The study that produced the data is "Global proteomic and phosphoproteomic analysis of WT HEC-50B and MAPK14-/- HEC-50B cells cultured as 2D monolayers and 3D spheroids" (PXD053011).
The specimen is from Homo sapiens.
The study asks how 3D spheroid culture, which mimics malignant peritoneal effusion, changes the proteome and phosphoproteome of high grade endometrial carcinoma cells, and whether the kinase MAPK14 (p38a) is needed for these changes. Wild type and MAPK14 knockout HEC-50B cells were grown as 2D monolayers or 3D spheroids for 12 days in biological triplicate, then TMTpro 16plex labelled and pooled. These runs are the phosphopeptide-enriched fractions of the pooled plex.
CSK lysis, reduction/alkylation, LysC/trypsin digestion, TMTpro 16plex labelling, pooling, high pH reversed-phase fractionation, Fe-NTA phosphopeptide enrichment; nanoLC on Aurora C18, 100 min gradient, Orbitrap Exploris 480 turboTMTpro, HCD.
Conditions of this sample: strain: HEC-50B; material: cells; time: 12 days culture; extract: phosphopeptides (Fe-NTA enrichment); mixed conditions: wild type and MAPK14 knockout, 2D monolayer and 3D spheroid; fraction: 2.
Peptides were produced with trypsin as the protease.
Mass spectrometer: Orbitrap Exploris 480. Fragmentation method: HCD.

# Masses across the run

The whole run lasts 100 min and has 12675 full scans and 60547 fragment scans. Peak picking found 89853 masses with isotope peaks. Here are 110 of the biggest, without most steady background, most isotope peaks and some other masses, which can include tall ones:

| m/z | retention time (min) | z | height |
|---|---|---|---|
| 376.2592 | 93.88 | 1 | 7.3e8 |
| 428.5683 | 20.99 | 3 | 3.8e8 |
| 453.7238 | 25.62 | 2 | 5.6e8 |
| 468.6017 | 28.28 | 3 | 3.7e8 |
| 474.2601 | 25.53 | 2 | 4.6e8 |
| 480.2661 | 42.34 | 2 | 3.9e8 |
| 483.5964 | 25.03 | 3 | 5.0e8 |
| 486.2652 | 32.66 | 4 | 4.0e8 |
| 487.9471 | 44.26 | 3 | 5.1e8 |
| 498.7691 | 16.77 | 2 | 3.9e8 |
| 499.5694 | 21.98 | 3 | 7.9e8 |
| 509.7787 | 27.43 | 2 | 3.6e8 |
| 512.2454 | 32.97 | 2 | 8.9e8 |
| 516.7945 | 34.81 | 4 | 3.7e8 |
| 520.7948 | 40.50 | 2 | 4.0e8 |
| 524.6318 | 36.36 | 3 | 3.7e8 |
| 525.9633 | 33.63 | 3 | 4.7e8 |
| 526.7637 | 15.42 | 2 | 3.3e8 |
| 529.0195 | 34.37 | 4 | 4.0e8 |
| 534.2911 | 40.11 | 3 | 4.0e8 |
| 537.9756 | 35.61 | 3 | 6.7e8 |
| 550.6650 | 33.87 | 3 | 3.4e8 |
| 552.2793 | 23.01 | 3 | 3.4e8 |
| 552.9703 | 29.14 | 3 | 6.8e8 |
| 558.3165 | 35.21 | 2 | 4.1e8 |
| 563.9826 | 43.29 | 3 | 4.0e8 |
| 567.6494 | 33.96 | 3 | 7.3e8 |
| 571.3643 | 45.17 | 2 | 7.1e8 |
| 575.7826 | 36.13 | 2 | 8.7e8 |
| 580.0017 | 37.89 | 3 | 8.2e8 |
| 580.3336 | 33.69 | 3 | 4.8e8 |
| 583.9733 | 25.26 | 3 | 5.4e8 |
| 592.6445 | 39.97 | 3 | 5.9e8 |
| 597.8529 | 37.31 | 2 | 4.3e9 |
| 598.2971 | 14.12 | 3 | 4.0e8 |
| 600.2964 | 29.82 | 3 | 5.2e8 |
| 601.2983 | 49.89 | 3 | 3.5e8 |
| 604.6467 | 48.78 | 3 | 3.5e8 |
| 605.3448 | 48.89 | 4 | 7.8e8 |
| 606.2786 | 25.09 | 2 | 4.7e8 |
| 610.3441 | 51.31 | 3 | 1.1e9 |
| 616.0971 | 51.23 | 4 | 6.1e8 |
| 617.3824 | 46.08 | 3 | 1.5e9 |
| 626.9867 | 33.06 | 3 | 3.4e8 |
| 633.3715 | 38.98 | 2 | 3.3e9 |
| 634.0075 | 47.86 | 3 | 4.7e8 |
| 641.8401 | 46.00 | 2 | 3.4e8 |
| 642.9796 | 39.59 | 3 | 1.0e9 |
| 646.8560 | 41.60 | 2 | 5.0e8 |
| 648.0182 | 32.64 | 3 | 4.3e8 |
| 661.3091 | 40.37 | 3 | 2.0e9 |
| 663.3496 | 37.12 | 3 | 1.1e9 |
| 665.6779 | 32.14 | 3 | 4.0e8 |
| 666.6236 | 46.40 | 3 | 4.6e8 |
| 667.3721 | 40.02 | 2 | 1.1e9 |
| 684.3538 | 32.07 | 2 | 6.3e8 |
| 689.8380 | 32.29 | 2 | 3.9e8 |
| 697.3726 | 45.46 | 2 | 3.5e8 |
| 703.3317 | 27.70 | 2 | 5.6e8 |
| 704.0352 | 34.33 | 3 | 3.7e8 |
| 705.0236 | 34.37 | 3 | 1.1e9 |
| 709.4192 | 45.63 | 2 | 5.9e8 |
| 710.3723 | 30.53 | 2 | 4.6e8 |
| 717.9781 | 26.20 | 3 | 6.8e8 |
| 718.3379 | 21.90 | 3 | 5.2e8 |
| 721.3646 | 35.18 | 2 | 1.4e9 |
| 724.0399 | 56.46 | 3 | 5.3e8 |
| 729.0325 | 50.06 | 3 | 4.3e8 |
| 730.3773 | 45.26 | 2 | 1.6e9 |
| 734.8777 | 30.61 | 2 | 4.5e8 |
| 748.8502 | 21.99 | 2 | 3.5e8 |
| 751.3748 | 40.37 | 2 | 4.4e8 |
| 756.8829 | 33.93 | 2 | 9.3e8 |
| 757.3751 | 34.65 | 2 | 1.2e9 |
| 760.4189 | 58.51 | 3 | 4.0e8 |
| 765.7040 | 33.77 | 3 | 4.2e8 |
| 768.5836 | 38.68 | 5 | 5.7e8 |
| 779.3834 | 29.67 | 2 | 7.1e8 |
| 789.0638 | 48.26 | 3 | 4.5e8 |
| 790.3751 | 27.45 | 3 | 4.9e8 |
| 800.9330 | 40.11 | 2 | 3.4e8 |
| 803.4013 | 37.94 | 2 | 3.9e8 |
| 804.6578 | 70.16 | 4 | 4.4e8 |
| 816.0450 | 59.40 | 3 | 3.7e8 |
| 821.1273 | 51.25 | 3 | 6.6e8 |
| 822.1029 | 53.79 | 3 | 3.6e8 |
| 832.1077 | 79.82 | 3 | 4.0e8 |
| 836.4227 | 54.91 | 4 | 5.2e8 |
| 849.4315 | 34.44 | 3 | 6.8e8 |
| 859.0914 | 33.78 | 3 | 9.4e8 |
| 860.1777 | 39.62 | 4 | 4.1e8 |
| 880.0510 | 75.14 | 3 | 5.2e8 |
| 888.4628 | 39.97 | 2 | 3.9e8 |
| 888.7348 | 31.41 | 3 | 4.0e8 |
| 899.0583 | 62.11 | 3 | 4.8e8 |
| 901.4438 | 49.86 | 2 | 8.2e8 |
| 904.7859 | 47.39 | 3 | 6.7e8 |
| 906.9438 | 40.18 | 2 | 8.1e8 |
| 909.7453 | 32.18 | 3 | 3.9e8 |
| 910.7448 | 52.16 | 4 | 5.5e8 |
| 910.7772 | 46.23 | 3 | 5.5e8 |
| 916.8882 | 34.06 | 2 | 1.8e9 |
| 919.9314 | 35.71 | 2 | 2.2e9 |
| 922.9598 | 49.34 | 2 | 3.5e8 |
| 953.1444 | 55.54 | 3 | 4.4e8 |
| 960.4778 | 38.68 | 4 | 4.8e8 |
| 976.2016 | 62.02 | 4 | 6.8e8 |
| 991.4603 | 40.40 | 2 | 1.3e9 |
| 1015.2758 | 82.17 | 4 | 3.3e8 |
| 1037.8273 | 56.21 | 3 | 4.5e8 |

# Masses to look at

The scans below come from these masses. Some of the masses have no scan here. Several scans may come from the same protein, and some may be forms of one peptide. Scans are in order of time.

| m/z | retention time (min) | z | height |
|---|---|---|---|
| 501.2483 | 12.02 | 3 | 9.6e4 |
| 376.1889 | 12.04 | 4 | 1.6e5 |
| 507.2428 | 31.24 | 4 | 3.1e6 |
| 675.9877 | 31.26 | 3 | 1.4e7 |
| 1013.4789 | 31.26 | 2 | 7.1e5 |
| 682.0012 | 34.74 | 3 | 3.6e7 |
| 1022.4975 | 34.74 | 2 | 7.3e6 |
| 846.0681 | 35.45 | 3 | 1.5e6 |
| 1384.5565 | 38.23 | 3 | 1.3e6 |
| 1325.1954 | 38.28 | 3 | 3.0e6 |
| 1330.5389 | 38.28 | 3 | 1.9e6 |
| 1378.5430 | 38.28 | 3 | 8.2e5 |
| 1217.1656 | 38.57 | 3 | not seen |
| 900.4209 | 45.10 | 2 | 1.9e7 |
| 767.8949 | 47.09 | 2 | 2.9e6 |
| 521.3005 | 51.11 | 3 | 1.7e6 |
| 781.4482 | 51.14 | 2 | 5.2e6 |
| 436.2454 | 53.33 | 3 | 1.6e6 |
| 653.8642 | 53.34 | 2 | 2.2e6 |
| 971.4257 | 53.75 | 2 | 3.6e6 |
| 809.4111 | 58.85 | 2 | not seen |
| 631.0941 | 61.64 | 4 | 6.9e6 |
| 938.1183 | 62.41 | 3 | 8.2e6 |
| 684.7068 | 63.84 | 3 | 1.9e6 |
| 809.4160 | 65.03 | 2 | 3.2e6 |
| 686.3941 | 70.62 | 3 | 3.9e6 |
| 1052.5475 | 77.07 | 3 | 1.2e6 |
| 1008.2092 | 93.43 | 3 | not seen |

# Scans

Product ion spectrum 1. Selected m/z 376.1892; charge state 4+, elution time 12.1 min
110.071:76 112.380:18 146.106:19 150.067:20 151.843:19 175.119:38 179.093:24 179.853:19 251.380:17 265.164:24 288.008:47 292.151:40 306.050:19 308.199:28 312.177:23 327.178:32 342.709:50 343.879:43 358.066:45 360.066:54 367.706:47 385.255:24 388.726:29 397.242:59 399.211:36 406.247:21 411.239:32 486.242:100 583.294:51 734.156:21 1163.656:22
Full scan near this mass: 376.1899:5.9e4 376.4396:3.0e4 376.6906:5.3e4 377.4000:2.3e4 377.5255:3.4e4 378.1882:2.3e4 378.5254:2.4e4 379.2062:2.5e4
Ion assignments:
- imm H, 110.071
- y1, 175.119
- y5^2, 292.151
- b3^2, 308.199
- y2, 312.177
- b4-H3PO4^2, 342.709
- y3, 399.211
- b5-H3PO4^2, 411.239
- y4, 486.242
- y5, 583.294
Candidate: (tmtpro)-RPGS(ph)HPSSHR, 0.99

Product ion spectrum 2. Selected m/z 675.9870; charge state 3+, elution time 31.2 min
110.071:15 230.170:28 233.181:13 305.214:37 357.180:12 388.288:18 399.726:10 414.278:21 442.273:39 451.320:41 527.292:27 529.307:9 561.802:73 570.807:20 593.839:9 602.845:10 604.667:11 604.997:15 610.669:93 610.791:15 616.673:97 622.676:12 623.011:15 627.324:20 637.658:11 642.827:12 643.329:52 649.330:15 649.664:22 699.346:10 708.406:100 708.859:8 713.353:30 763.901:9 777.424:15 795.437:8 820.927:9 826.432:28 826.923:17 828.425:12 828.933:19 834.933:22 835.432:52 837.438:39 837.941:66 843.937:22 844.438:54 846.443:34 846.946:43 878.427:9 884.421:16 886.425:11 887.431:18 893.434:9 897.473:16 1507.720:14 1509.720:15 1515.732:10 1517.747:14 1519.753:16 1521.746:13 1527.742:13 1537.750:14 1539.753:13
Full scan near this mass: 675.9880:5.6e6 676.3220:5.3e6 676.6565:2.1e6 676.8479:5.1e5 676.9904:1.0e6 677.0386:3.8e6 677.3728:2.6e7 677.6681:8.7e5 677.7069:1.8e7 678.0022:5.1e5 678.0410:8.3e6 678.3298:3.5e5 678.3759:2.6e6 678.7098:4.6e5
Ion assignments:
- imm H, 110.071
- intact tag, 305.214
- b4-H3PO4^2, 357.180
- a1, 414.278
- b1, 442.273
- y1, 451.320
- b7-H3PO4^2, 527.292
- b2, 529.307
- b8-H3PO4^2, 610.791
- y8-H3PO4^2, 642.827
- prec-H3PO4^3, 643.329
- y3, 708.406
- b4-H3PO4, 713.353
- y4-H3PO4, 777.424
- b5-H3PO4, 826.432
- b6-H3PO4, 897.473
Candidate: (tmtpro)-HSDS(ph)IARS(ph)PC(cam)K(tmtpro), 0.95 / (tmtpro)-HS(ph)DSIARS(ph)PC(cam)K(tmtpro), 0.05
The doubt is over which residue is modified.

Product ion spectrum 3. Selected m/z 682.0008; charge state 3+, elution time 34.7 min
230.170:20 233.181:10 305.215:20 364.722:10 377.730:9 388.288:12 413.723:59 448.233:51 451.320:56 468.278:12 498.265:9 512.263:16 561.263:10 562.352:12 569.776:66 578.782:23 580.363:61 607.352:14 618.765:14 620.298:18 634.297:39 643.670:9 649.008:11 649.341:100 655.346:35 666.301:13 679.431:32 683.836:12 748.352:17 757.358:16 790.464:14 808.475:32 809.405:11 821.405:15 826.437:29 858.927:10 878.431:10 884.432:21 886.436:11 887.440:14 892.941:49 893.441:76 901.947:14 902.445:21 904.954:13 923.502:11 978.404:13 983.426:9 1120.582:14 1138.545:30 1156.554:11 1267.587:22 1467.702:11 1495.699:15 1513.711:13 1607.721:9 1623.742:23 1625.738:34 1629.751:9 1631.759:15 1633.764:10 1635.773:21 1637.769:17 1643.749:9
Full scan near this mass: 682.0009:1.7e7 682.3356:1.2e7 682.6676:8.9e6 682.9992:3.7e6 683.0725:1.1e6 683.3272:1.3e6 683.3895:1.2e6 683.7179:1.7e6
Ion assignments:
- intact tag, 305.215
- b4^2, 413.723
- b5-H3PO4^2, 448.233
- y1, 451.320
- b1, 468.278
- b6-H3PO4^2, 512.263
- y2-H2O, 562.352
- b7-H3PO4^2, 569.776
- y2, 580.363
- b2-NH3, 607.352
- b7^2, 618.765
- b8-H3PO4^2, 634.297
- prec-H3PO4^3, 649.341
- y3, 679.431
- b9-H3PO4^2, 683.836
- b10-H3PO4^2, 748.352
- y4-H2O, 790.464
- y4, 808.475
- b4-NH3, 809.405
- b4, 826.437
- y5, 923.502
- y7-H3PO4, 1120.582
- b7-H3PO4, 1138.545
- b8-H3PO4, 1267.587
- b10-H3PO4, 1495.699
Candidate: (tmtpro)-YRSDS(ph)QDEVEK(tmtpro), 0.99

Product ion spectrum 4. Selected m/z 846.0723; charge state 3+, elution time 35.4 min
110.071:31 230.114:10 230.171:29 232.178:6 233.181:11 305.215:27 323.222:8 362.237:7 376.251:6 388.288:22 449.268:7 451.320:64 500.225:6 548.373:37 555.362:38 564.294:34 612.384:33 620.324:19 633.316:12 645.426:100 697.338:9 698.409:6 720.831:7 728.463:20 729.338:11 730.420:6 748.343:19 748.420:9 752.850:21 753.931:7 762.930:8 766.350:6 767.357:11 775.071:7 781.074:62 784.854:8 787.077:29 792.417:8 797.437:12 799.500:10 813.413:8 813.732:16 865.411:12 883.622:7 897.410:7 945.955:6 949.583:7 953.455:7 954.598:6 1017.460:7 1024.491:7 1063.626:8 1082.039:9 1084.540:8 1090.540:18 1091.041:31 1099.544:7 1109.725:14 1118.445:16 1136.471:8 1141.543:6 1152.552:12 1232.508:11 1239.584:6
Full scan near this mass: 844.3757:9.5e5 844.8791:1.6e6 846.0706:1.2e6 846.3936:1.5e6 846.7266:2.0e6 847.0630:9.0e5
Ion assignments:
- imm H, 110.071
- intact tag, 305.215
- b1, 376.251
- y1, 451.320
- y2, 548.373
- b3, 620.324
- y3, 645.426
- b10^2, 720.831
- y4-H3PO4, 728.463
- b4, 767.357
- b11^2, 784.854
- y5-H3PO4, 799.500
- prec-H3PO4^3, 813.413
- b14-H3PO4^2, 897.410
- b6-CH4SO, 953.455
- b6, 1017.460
- b7-CH4SO, 1024.491
- b8-CH4SO, 1152.552
- b9-CH4SO, 1239.584
Candidate: (tmtpro)-AEDM(ox)YSAQSHQAAT(ph)PPK(tmtpro), 0.99

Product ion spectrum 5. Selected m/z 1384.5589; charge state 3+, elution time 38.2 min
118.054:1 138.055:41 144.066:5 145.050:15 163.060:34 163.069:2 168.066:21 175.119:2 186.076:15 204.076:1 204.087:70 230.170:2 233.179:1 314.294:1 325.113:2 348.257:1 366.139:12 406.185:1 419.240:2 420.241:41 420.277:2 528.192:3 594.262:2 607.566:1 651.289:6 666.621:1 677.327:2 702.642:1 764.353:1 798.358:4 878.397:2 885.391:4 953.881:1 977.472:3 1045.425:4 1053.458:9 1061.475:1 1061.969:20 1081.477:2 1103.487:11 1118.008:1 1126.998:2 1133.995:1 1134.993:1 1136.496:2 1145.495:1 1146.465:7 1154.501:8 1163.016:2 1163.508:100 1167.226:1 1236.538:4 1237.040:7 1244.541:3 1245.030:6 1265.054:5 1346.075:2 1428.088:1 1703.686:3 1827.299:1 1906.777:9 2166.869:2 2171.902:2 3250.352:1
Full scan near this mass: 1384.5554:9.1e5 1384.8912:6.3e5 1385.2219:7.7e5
Ion assignments:
- ox HexNAc fragment, 138.055
- ox HexNAc fragment, 144.066
- ox HexNAc-2H2O, 168.066
- y1, 175.119
- ox HexNAc-H2O, 186.076
- ox HexNAc, 204.087
- ox HexHexNAc, 366.139
- y3, 406.185
- b1, 420.241
- ox Hex2HexNAc, 528.192
- y5, 594.262
- y6, 651.289
- b3, 677.327
- b4, 764.353
- y7, 798.358
- b5, 878.397
- y8, 885.391
- b6, 977.472
- y9, 1045.425
- b7-NH3, 1061.475
- Y0^2, 1061.969
- y10, 1146.465
- Y1^2, 1163.508
- Y2^2, 1265.054
- Y3^2, 1346.075
- y15, 1703.686
Candidate: (tmtpro)-DPC(cam)SNVTC(cam)SFGSTC(cam)AR with an N-glycan of about 2029 Da, composition not settled, 0.90

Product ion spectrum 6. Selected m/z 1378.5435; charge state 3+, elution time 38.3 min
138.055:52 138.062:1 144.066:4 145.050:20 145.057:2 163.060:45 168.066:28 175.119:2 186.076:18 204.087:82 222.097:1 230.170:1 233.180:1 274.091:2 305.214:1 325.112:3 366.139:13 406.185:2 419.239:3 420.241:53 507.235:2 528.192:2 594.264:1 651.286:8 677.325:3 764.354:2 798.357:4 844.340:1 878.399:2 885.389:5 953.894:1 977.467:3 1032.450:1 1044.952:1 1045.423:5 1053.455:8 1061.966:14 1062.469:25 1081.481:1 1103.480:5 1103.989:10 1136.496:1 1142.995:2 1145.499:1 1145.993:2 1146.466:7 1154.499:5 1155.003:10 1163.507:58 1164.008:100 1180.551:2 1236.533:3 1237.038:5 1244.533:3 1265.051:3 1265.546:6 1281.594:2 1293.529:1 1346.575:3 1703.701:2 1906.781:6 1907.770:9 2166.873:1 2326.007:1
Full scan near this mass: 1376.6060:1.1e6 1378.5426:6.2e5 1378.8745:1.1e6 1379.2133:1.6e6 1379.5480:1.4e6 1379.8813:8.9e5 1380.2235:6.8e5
Ion assignments:
- ox HexNAc fragment, 138.055
- ox HexNAc fragment, 144.066
- ox HexNAc-2H2O, 168.066
- y1, 175.119
- ox HexNAc-H2O, 186.076
- ox HexNAc, 204.087
- intact tag, 305.214
- ox HexHexNAc, 366.139
- y3, 406.185
- b1, 420.241
- y4, 507.235
- ox Hex2HexNAc, 528.192
- y5, 594.264
- y6, 651.286
- b3, 677.325
- b4, 764.354
- y7, 798.357
- b5, 878.399
- y8, 885.389
- b6, 977.467
- y9, 1045.423
- Y0^2, 1061.966
- Y0^2 isotope, 1062.469
- y10, 1146.466
- Y1^2, 1163.507
- Y1^2 isotope, 1164.008
- Y1+Fuc^2, 1236.533
- Y1+Fuc^2 isotope, 1237.038
- Y2^2, 1265.051
- Y2^2 isotope, 1265.546
- y15, 1703.701
- Y1, 2326.007
Candidate: (tmtpro)-DPC(cam)SN(HexNAc2Hex9Fuc1)VTC(cam)SFGSTC(cam)AR, 0.90

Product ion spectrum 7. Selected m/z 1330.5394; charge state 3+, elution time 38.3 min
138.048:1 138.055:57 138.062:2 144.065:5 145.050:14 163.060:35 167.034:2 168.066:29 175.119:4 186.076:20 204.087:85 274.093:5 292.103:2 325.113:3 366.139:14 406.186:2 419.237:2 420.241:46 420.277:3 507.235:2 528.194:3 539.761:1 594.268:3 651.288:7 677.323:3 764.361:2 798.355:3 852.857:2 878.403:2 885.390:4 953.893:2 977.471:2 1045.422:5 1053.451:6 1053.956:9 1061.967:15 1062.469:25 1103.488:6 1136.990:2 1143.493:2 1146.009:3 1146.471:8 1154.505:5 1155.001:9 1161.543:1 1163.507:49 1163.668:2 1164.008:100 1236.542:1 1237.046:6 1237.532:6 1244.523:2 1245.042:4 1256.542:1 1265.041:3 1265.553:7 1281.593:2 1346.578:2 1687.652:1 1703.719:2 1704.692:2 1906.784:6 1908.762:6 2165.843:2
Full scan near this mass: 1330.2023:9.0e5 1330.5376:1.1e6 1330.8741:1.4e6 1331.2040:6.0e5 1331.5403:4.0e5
Ion assignments:
- ox HexNAc fragment, 138.055
- ox HexNAc fragment, 144.065
- ox HexNAc-2H2O, 168.066
- y1, 175.119
- ox HexNAc-H2O, 186.076
- ox HexNAc, 204.087
- ox HexHexNAc, 366.139
- y3, 406.186
- b1, 420.241
- y4, 507.235
- ox Hex2HexNAc, 528.194
- y5, 594.268
- y6, 651.288
- b3, 677.323
- b4, 764.361
- y7, 798.355
- b5, 878.403
- y8, 885.390
- b6, 977.471
- y9, 1045.422
- Y0^2, 1061.967
- Y0^2 isotope, 1062.469
- y10, 1146.471
- Y1^2, 1163.507
- Y1^2 isotope, 1164.008
- Y2^2, 1265.041
- Y2^2 isotope, 1265.553
Candidate: (tmtpro)-DPC(cam)SNVTC(cam)SFGSTC(cam)AR, glycosylated (about 1867 Da of glycan, composition uncertain), 0.90

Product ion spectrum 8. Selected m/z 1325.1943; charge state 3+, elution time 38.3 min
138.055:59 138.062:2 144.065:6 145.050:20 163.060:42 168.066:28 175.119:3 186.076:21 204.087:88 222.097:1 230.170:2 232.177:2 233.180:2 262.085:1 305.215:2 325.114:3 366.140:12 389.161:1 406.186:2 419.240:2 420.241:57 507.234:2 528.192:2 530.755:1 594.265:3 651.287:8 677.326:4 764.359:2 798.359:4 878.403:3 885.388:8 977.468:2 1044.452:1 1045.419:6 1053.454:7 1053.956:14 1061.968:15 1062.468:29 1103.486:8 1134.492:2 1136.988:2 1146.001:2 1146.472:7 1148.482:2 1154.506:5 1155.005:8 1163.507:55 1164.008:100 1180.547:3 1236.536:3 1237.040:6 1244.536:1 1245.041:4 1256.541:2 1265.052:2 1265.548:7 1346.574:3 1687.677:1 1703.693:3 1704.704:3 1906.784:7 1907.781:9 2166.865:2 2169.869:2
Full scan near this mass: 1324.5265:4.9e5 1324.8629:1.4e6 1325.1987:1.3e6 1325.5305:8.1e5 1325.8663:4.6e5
Ion assignments:
- ox HexNAc fragment, 138.055
- ox HexNAc fragment, 144.065
- ox HexNAc-2H2O, 168.066
- y1, 175.119
- ox HexNAc-H2O, 186.076
- ox HexNAc, 204.087
- internal TC(cam), 262.085
- intact tag, 305.215
- ox HexHexNAc, 366.140
- y3-NH3, 389.161
- y3, 406.186
- b1, 420.241
- y4, 507.234
- ox Hex2HexNAc, 528.192
- y5, 594.265
- y6, 651.287
- b3, 677.326
- b4, 764.359
- y7, 798.359
- b5, 878.403
- y8, 885.388
- b6, 977.468
- y9, 1045.419
- Y0^2, 1061.968
- Y0^2 isotope, 1062.468
- y10, 1146.472
- Y1^2, 1163.507
- Y1^2 isotope, 1164.008
- Y1+Fuc^2, 1236.536
- Y1+Fuc^2 isotope, 1237.040
- Y2^2, 1265.052
- Y2^2 isotope, 1265.548
- y15, 1703.693
- y15 isotope, 1704.704
Candidate: (tmtpro)-DPC(cam)SN(HexNAc2Hex8Fuc1)VTC(cam)SFGSTC(cam)AR via the M+2 peak, 0.90

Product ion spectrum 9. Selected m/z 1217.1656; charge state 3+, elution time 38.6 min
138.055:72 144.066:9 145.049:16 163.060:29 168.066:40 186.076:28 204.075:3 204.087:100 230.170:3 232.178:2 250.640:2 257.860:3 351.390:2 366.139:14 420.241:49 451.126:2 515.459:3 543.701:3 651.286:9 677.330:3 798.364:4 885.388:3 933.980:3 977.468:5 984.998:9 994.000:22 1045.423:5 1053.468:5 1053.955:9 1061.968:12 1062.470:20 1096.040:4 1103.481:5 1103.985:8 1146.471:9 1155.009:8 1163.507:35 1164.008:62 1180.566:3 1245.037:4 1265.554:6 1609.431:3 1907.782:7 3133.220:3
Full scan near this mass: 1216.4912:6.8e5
Ion assignments:
- ox HexNAc fragment, 138.055
- ox HexNAc fragment, 144.066
- ox HexNAc-2H2O, 168.066
- ox HexNAc-H2O, 186.076
- ox HexNAc, 204.087
- ox HexHexNAc, 366.139
- b1, 420.241
- y6, 651.286
- b3, 677.330
- y7, 798.364
- y8, 885.388
- b6, 977.468
- y9, 1045.423
- Y0^2, 1061.968
- Y0^2 isotope, 1062.470
- y10, 1146.471
- Y1^2, 1163.507
- Y1^2 isotope, 1164.008
Candidate: (tmtpro)-DPC(cam)SNVTC(cam)SFGSTC(cam)AR, glycosylated (about 1525 Da of glycan, composition uncertain), taking the precursor as the M+2 isotope peak, 0.90

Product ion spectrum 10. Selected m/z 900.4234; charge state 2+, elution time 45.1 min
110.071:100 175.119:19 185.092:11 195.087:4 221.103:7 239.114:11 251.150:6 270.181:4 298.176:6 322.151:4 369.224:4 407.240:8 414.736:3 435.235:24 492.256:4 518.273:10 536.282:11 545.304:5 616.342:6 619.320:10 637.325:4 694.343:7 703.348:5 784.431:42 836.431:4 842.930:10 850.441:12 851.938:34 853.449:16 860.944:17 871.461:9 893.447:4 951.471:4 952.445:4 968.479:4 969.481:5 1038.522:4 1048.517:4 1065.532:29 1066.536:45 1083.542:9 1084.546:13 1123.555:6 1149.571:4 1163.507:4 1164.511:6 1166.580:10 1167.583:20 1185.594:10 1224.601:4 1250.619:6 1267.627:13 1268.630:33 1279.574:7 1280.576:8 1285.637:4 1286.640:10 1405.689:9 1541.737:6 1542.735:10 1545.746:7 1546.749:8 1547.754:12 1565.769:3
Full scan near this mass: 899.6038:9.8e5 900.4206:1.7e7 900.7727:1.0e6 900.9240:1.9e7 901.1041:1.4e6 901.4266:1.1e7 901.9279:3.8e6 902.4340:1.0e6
Ion assignments:
- imm H, 110.071
- y1, 175.119
- b2, 185.092
- internal HT-H2O, 221.103
- internal HT, 239.114
- internal LH, 251.150
- a3, 270.181
- b3, 298.176
- a4, 407.240
- b4, 435.235
- b5-H2O, 518.273
- b5, 536.282
- y4, 545.304
- y5, 616.342
- b6-H2O, 619.320
- b6, 637.325
- y7, 784.431
- y8-H3PO4, 853.449
- y9-H3PO4, 968.479
- y10-H3PO4, 1065.532
- y10, 1163.507
- y11-H3PO4, 1166.580
- y12-H3PO4, 1267.627
Candidate: (ac)-AALHTTPDS(ph)PAAQLER, 0.90 / (ac)-AALHTT(ph)PDSPAAQLER, 0.10
The doubt is over which residue is modified.

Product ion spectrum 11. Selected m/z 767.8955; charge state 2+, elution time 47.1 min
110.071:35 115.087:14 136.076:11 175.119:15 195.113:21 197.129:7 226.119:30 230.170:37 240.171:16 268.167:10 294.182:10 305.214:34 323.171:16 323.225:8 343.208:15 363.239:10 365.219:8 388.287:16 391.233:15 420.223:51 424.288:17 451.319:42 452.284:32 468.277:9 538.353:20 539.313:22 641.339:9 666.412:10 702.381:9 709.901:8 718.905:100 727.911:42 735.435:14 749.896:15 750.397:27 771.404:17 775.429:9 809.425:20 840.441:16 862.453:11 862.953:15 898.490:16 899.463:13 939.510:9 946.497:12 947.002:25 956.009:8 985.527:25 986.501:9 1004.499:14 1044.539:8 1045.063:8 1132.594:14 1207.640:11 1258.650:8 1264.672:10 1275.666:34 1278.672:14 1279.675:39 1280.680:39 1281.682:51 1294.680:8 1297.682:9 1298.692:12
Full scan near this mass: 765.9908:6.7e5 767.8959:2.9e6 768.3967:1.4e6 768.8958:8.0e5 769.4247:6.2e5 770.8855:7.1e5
Ion assignments:
- imm Y, 136.076
- intact tag, 305.214
- a1, 424.288
- y1, 451.319
- b1, 452.284
- y2, 538.353
- b2, 539.313
- y3, 666.412
- b3, 702.381
- prec-H3PO4^2, 718.905
- y4-H3PO4, 735.435
- b4-H3PO4, 771.404
- y5-H3PO4, 898.490
- b5-H3PO4, 899.463
- y6-H3PO4, 985.527
- b6-H3PO4, 986.501
Candidate: (tmtpro)-FSYS(ph)QSK(tmtpro), 0.99

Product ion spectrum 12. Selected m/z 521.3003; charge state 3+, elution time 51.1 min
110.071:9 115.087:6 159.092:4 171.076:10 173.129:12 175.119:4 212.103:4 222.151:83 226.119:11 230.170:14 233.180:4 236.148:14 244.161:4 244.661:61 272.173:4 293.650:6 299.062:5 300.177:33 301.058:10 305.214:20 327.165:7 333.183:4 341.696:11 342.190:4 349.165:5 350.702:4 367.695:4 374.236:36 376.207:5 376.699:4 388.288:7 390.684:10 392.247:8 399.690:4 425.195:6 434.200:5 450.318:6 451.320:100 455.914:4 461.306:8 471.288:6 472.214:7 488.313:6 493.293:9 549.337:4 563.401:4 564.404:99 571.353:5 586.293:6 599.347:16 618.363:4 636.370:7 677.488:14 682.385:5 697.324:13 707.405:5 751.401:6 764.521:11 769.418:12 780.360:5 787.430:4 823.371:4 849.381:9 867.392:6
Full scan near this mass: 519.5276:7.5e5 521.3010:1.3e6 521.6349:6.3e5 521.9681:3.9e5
Ion assignments:
- intact tag, 305.214
- internal PQT, 327.165
- y1, 451.320
- b2-H3PO4, 471.288
- b1, 472.214
- y6-H2O^2, 488.313
- y2, 564.404
- b3-H3PO4, 599.347
- y3, 677.488
- b3, 697.324
- y4, 764.521
- b4-H2O, 780.360
- b5-H3PO4, 787.430
- b5-H2O, 867.392
Candidate: (tmtpro)-S(ph)PQTSILK(tmtpro), 0.99

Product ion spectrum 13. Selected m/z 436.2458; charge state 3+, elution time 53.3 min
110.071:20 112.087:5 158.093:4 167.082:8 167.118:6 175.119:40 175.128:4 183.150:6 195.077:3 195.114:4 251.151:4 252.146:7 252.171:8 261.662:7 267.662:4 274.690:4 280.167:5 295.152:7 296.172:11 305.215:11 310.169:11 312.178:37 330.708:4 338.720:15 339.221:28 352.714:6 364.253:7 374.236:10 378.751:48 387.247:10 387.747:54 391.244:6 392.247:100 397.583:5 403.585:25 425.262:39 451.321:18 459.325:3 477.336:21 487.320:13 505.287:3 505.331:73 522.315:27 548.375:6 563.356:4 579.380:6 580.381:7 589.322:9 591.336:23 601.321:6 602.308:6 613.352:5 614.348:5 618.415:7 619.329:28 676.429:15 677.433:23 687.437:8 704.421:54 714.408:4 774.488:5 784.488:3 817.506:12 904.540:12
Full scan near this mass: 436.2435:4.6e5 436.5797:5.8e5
Ion assignments:
- imm H, 110.071
- imm R-NH3, 112.087
- y1-NH3, 158.093
- y1, 175.119
- internal LH, 251.151
- y4^2, 261.662
- y2-NH3, 295.152
- y5-H3PO4^2, 296.172
- intact tag, 305.215
- y2, 312.178
- y6-H3PO4^2, 352.714
- a1, 364.253
- b1, 392.247
- prec-H3PO4^3, 403.585
- y3, 425.262
- a2, 477.336
- b2-H2O, 487.320
- y4-NH3, 505.287
- b2, 505.331
- y4, 522.315
- y5-H3PO4, 591.336
- b3, 618.415
- b4-H3PO4, 687.437
- y6-H3PO4, 704.421
- b5-H3PO4, 784.488
- y7-H3PO4, 817.506
Candidate: (tmtpro)-SLLS(ph)PLHR, 0.99

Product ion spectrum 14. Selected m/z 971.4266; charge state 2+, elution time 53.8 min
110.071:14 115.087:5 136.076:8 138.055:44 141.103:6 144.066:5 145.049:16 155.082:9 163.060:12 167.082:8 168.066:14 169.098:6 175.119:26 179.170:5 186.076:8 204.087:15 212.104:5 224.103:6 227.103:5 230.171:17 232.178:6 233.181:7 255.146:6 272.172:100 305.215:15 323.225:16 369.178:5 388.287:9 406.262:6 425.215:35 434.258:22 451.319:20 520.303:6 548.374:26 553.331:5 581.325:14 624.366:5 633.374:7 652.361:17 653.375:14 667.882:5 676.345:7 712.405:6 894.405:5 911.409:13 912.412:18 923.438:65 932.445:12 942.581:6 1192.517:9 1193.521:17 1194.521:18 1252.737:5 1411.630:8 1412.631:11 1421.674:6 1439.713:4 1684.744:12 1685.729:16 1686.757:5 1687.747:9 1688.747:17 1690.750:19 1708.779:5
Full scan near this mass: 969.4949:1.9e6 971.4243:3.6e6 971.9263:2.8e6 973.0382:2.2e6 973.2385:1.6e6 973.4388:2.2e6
Ion assignments:
- imm Y, 136.076
- y1, 175.119
- intact tag, 305.215
- a1, 406.262
- y3, 425.215
- b1, 434.258
- a2, 553.331
- b2, 581.325
- a3, 624.366
- b3, 652.361
- y7, 911.409
- y10-H3PO4, 1192.517
Candidate: (tmtpro)-EFAPS(ph)DEELDSYR, 0.99

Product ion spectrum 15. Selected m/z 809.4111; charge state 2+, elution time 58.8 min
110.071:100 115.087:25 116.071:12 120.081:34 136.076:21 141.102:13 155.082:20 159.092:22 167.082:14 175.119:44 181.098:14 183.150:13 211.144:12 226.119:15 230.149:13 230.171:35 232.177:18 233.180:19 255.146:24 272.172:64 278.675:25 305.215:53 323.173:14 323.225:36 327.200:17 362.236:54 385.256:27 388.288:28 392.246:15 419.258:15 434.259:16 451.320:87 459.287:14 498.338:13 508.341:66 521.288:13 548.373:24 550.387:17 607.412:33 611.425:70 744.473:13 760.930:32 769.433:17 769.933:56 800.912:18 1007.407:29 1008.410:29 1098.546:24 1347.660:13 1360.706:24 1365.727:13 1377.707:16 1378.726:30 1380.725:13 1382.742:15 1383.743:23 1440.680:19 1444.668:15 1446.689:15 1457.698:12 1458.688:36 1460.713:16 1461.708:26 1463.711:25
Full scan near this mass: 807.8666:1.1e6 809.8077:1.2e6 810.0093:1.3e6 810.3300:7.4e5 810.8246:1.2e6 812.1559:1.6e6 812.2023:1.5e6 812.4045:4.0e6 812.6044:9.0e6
Ion assignments:
- imm Y, 136.076
- y1, 175.119
- y2-NH3, 255.146
- y2, 272.172
- intact tag, 305.215
- y3, 385.256
- b1, 392.246
- y4, 498.338
- b2, 521.288
- y5, 611.425
- b6, 1007.407
- b6 isotope, 1008.410
Candidate: (tmtpro)-SEGAY(ph)DIILPR, 0.99

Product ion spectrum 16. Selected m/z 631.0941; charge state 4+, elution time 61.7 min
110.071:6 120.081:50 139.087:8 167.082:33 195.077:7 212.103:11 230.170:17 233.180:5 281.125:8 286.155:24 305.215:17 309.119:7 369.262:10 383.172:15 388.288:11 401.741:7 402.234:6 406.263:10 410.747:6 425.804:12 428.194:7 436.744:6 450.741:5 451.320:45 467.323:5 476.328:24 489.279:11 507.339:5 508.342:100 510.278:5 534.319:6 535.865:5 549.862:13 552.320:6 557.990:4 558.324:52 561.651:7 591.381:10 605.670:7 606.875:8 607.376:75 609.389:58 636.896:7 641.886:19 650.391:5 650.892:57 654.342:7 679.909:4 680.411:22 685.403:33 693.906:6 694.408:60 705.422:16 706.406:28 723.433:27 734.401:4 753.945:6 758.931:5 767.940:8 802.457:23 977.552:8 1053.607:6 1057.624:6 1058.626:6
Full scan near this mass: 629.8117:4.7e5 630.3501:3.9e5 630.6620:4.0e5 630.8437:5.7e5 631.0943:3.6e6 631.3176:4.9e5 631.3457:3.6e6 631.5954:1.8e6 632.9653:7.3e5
Ion assignments:
- imm F, 120.081
- internal PN, 212.103
- intact tag, 305.215
- b1^2, 369.262
- y5-H2O^2, 401.741
- y5-NH3^2, 402.234
- y5^2, 410.747
- b2^2, 425.804
- y1, 451.320
- b3-H2O^2, 467.323
- b3^2, 476.328
- y2, 508.342
- b4^2, 549.862
- y3-H2O, 591.381
- b5^2, 607.376
- y3, 609.389
- b6-H2O^2, 641.886
- b6^2, 650.892
- b7-H2O^2, 685.403
- b7^2, 694.408
- y4-H2O, 705.422
- y4-NH3, 706.406
- y4, 723.433
- b8-H2O^2, 758.931
- b8^2, 767.940
- b9-H3PO4^2, 802.457
Candidate: (tmtpro)-K(tmtpro)LTFDSSFS(ph)PNTGK(tmtpro), 0.60 / (tmtpro)-K(tmtpro)LTFDS(ph)SFSPNTGK(tmtpro), 0.25 / (tmtpro)-K(tmtpro)LTFDSS(ph)FSPNTGK(tmtpro), 0.15
The doubt is over which residue is modified.

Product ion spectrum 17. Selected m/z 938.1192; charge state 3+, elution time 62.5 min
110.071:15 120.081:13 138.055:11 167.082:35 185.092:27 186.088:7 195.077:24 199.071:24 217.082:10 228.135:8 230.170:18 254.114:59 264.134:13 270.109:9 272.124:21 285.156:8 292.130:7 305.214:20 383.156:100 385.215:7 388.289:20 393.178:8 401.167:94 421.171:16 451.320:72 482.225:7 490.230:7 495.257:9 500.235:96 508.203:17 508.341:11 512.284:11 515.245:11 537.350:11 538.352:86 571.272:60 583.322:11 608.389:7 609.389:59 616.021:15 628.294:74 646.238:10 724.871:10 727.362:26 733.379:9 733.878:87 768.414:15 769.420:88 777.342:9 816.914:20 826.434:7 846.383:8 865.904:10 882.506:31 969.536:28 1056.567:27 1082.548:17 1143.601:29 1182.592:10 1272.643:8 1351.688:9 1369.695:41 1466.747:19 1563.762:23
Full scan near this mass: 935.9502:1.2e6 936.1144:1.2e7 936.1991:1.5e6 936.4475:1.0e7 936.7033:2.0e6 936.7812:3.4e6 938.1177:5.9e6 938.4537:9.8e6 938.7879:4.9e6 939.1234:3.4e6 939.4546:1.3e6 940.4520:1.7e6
Ion assignments:
- b2-H2O, 167.082
- b2, 185.092
- internal AN, 186.088
- internal SE-H2O, 199.071
- internal SE, 217.082
- internal VAG, 228.135
- b3-H2O, 254.114
- b3, 272.124
- internal VAN, 285.156
- intact tag, 305.214
- b4-H2O, 383.156
- y4^2, 385.215
- b4, 401.167
- y1, 451.320
- b5-H2O, 482.225
- b5, 500.235
- y2, 538.352
- b6, 571.272
- y3, 609.389
- b7, 628.294
- y11-H2O^2, 724.871
- b8, 727.362
- y11^2, 733.878
- y4, 769.420
- y13-H3PO4^2, 816.914
- b9, 826.434
- y13^2, 865.904
- y5, 882.506
- y6, 969.536
- y7, 1056.567
- b12, 1082.548
- y8, 1143.601
- y9, 1272.643
- y10-H2O, 1351.688
- y10, 1369.695
- y11, 1466.747
Candidate: (ac)-AASEVAGVVANAPS(ph)PPESSSLC(cam)ASK(tmtpro), 0.99

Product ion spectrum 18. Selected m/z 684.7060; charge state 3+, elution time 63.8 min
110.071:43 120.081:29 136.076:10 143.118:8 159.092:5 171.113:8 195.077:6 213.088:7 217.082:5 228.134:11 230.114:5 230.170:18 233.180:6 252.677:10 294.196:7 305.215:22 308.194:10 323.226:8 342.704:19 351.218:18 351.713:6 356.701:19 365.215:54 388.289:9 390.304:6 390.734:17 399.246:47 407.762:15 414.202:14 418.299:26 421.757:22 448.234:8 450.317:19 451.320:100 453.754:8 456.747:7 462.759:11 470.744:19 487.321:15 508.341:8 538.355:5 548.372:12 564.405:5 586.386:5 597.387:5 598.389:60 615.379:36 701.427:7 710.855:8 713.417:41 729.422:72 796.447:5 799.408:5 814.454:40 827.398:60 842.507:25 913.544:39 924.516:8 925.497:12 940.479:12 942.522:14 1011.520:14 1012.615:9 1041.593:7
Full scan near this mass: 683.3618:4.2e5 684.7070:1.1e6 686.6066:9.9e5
Ion assignments:
- imm F, 120.081
- internal AV-CO, 143.118
- internal AV, 171.113
- internal TD, 217.082
- internal NI, 228.134
- internal QT, 230.114
- intact tag, 305.215
- a1, 390.304
- b1, 418.299
- y1, 451.320
- y5-H2O^2, 462.759
- b2-H3PO4, 487.321
- y2, 598.389
- b3-H3PO4, 615.379
- y3, 713.417
- b4-H3PO4, 729.422
- y4-H2O, 796.447
- a4, 799.408
- b4, 827.398
- b5-H3PO4, 842.507
- b6-H3PO4, 913.544
- y5-H2O, 924.516
- y5-NH3, 925.497
- b5, 940.479
- y5, 942.522
- b6, 1011.520
- b7-H3PO4, 1012.615
- y6, 1041.593
Candidate: (tmtpro)-LS(ph)QNIAVQTDFK(tmtpro), 0.99

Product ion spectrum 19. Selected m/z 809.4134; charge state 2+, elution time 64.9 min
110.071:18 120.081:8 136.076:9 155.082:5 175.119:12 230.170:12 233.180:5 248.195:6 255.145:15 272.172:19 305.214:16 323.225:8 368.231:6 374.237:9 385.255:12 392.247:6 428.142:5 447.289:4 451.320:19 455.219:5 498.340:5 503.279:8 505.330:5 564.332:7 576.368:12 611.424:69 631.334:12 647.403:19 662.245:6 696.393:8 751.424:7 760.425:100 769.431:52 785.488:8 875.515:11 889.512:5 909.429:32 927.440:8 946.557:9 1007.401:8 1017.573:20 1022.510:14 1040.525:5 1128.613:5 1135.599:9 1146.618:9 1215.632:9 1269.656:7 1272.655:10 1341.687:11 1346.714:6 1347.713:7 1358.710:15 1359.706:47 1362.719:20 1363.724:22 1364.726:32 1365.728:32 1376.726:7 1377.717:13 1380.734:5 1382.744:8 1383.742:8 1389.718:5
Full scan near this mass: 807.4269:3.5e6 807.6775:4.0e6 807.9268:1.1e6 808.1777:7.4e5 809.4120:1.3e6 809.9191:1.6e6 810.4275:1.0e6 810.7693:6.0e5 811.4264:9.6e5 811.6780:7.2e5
The same precursor as scan 15, but 6 min later. A modification may sit on another residue here, which would move the fragments between the two sites. Shared peaks include that scan's b6, y1, y2, y3, y4 and y5.
Ion assignments:
- imm Y, 136.076
- y1, 175.119
- y2-NH3, 255.145
- y2, 272.172
- intact tag, 305.214
- y3-NH3, 368.231
- y3, 385.255
- y4, 498.340
- b2-H3PO4, 503.279
- y5, 611.424
- b4-H3PO4, 631.334
- prec-H3PO4^2, 760.425
- y7, 889.512
- b6-H3PO4, 909.429
- b6, 1007.401
- y9, 1017.573
- b7-H3PO4, 1022.510
- y10-H2O, 1128.613
- b8-H3PO4, 1135.599
- y10, 1146.618
Candidate: (tmtpro)-S(ph)EGAYDIILPR, 0.99

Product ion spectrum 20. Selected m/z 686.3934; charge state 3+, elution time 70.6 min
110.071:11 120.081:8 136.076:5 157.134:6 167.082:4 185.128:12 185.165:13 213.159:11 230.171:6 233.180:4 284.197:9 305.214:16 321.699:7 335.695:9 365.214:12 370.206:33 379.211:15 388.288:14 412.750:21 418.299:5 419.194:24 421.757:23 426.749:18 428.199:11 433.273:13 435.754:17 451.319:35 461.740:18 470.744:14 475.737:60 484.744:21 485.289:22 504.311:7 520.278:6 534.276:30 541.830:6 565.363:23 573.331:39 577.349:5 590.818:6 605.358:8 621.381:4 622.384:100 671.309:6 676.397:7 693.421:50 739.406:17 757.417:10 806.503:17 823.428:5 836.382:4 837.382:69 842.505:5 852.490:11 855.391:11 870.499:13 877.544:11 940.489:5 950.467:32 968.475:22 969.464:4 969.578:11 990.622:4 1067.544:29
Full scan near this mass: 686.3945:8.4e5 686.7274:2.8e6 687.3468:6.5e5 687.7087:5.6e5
Ion assignments:
- internal IA-CO, 157.134
- internal IA, 185.128
- internal IV-CO, 185.165
- internal IV, 213.159
- internal VIA, 284.197
- intact tag, 305.214
- b1, 433.273
- y1, 451.319
- b2, 504.311
- y2, 565.363
- b3-H3PO4, 573.331
- y3-NH3, 605.358
- y3, 622.384
- b3, 671.309
- y4-NH3, 676.397
- y4, 693.421
- b5-H3PO4, 757.417
- y5, 806.503
- b5-H2O, 837.382
- b5, 855.391
- b6-H3PO4, 870.499
- y6, 877.544
- b6-H2O, 950.467
- b6, 968.475
- b7-H3PO4, 969.578
- y7, 990.622
- b7, 1067.544
Candidate: (tmtpro)-QAS(ph)PSIVIALAGNK(tmtpro), 0.99

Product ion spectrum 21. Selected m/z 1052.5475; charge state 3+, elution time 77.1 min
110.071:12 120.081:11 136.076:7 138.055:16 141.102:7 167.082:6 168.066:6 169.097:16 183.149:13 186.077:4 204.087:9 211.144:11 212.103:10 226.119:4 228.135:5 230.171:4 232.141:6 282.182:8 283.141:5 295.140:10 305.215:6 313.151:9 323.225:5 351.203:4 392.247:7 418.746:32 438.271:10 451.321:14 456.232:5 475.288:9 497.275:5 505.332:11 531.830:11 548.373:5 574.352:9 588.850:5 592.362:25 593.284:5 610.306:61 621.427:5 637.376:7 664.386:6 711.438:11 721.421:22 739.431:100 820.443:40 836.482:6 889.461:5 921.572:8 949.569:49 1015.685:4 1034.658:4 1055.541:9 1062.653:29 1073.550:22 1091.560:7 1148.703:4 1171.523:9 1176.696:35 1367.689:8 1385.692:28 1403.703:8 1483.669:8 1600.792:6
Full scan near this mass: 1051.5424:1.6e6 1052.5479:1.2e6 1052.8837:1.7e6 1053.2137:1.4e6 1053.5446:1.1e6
Ion assignments:
- imm H, 110.071
- imm F, 120.081
- internal PA-CO, 141.102
- internal PA, 169.097
- internal PI-CO, 183.149
- internal PI, 211.144
- internal NP, 212.103
- internal QP, 226.119
- internal LN, 228.135
- y2, 232.141
- internal PAL, 282.182
- internal NPA, 283.141
- internal SQP-H2O, 295.140
- intact tag, 305.215
- internal SQP, 313.151
- b1, 392.247
- internal PILN, 438.271
- y4, 456.232
- internal PALSQ, 497.275
- b2, 505.332
- b3-H2O, 574.352
- b3, 592.362
- y6-NH3, 593.284
- y6, 610.306
- a4, 711.438
- b4-H2O, 721.421
- b4, 739.431
- y8, 820.443
- b5, 836.482
- y9-H3PO4, 889.461
- a6, 921.572
- b6, 949.569
- a7, 1034.658
- b7, 1062.653
- y11-H3PO4, 1073.550
- a8, 1148.703
- y11, 1171.523
- b8, 1176.696
- y14-H3PO4, 1385.692
- y14, 1483.669
- y16-H3PO4, 1600.792
Candidate: (tmtpro)-SLSFPILNPALSQPSQPSS(ph)PLPGSHGR, 0.98

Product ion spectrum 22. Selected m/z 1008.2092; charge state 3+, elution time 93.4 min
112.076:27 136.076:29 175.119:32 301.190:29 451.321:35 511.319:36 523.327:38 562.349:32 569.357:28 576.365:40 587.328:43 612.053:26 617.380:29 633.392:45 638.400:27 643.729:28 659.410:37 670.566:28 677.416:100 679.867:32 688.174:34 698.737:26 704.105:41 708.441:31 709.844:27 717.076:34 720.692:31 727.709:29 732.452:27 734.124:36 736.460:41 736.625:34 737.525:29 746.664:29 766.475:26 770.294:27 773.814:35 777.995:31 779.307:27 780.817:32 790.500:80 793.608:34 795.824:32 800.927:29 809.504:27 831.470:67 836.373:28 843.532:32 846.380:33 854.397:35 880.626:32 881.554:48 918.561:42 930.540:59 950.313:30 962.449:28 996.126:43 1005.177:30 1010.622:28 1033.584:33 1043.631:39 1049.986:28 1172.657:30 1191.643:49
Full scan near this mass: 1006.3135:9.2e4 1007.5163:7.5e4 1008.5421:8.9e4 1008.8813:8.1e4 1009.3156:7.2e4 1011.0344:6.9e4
Ion assignments:
- y1, 175.119
- b3, 576.365
- b4-H2O, 659.410
- b4, 677.416
- b5, 790.500
- y8, 831.470
- b6, 918.561
- y9, 930.540
- b7, 1033.584
- y10, 1043.631
- y11, 1172.657
- b9, 1191.643
Candidate: (tmtpro)-GTITIQDTGIGMTQEELVSNLGTIAR, 0.90

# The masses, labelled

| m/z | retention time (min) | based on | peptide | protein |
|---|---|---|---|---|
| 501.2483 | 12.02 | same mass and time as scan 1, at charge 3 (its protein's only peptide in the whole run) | (tmtpro)-RPGS(ph)HPSSHR | DACH1 (rests on one peptide) |
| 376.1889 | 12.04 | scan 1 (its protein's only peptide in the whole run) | (tmtpro)-RPGS(ph)HPSSHR | DACH1 (rests on one peptide) |
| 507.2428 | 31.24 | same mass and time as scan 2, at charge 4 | (tmtpro)-HSDS(ph)IARS(ph)PC(cam)K(tmtpro) (site uncertain) | SRSF12 |
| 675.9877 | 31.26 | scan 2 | (tmtpro)-HSDS(ph)IARS(ph)PC(cam)K(tmtpro) (site uncertain) | SRSF12 |
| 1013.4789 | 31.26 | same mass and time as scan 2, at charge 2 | (tmtpro)-HSDS(ph)IARS(ph)PC(cam)K(tmtpro) (site uncertain) | SRSF12 |
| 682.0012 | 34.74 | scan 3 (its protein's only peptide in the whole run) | (tmtpro)-YRSDS(ph)QDEVEK(tmtpro) | MTFR1 (rests on one peptide) |
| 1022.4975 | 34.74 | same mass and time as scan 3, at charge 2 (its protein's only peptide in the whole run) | (tmtpro)-YRSDS(ph)QDEVEK(tmtpro) | MTFR1 (rests on one peptide) |
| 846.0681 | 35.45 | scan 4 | (tmtpro)-AEDM(ox)YSAQSHQAAT(ph)PPK(tmtpro) | GPRC5C |
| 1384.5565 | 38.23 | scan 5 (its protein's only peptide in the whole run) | (tmtpro)-DPC(cam)SNVTC(cam)SFGSTC(cam)AR plus an N-glycan near 2029 Da; its composition is open | AGRN (rests on one peptide) |
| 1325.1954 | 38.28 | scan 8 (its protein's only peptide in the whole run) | (tmtpro)-DPC(cam)SN(HexNAc2Hex8Fuc1)VTC(cam)SFGSTC(cam)AR via the M+2 peak | AGRN (rests on one peptide) |
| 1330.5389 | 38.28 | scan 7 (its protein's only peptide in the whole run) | (tmtpro)-DPC(cam)SNVTC(cam)SFGSTC(cam)AR carrying about 1867 Da of N-glycan of unsettled composition | AGRN (rests on one peptide) |
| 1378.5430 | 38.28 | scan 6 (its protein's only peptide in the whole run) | (tmtpro)-DPC(cam)SN(HexNAc2Hex9Fuc1)VTC(cam)SFGSTC(cam)AR | AGRN (rests on one peptide) |
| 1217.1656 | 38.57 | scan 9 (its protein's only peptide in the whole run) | (tmtpro)-DPC(cam)SNVTC(cam)SFGSTC(cam)AR, glycosylated (about 1525 Da of glycan, composition uncertain), taking the precursor as the M+2 isotope peak | AGRN (rests on one peptide) |
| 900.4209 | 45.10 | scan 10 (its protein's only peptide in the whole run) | (ac)-AALHTTPDS(ph)PAAQLER (site uncertain) | ZNF316 (rests on one peptide) |
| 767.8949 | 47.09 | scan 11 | (tmtpro)-FSYS(ph)QSK(tmtpro) | SRSF12 |
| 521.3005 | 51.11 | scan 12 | (tmtpro)-S(ph)PQTSILK(tmtpro) | RNF214 |
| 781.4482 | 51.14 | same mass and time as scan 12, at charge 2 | (tmtpro)-S(ph)PQTSILK(tmtpro) | RNF214 |
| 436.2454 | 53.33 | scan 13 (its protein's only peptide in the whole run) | (tmtpro)-SLLS(ph)PLHR | DUSP16 (rests on one peptide) |
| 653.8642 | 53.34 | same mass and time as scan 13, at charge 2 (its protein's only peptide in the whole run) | (tmtpro)-SLLS(ph)PLHR | DUSP16 (rests on one peptide) |
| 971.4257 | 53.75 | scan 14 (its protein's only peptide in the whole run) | (tmtpro)-EFAPS(ph)DEELDSYR | SPAG7 (rests on one peptide) |
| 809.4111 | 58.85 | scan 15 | (tmtpro)-SEGAY(ph)DIILPR | GPRC5C |
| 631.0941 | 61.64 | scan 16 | (tmtpro)-K(tmtpro)LTFDSSFS(ph)PNTGK(tmtpro) (site uncertain) | VDAC1 |
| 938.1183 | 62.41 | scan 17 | (ac)-AASEVAGVVANAPS(ph)PPESSSLC(cam)ASK(tmtpro) | RNF214 |
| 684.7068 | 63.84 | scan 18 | (tmtpro)-LS(ph)QNIAVQTDFK(tmtpro) | RNF214 |
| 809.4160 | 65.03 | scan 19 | (tmtpro)-S(ph)EGAYDIILPR | GPRC5C |
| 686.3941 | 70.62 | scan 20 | (tmtpro)-QAS(ph)PSIVIALAGNK(tmtpro) | RAB5B |
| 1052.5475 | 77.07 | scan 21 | (tmtpro)-SLSFPILNPALSQPSQPSS(ph)PLPGSHGR | RNF214 |
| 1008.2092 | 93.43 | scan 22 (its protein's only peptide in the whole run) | (tmtpro)-GTITIQDTGIGMTQEELVSNLGTIAR | TRAP1 (rests on one peptide) |

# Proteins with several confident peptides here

- Scans 2 and 11: 2 peptides of Serine/arginine-rich splicing factor 12 (SRSF12, Q8WXF0). These scans cover residues 145-151 and 216-226 of its 261 residues.
- Scans 4, 15 and 19: 2 peptides of G-protein coupled receptor family C group 5 member C (GPRC5C, Q9NQ84). These scans cover residues 383-393 and 410-426 of its 441 residues.
- Scans 12, 17, 18 and 21: 4 peptides of RING finger protein 214 (RNF214, Q8ND24). These scans cover residues 2-26, 154-161, 199-210 and 483-509 of its 703 residues.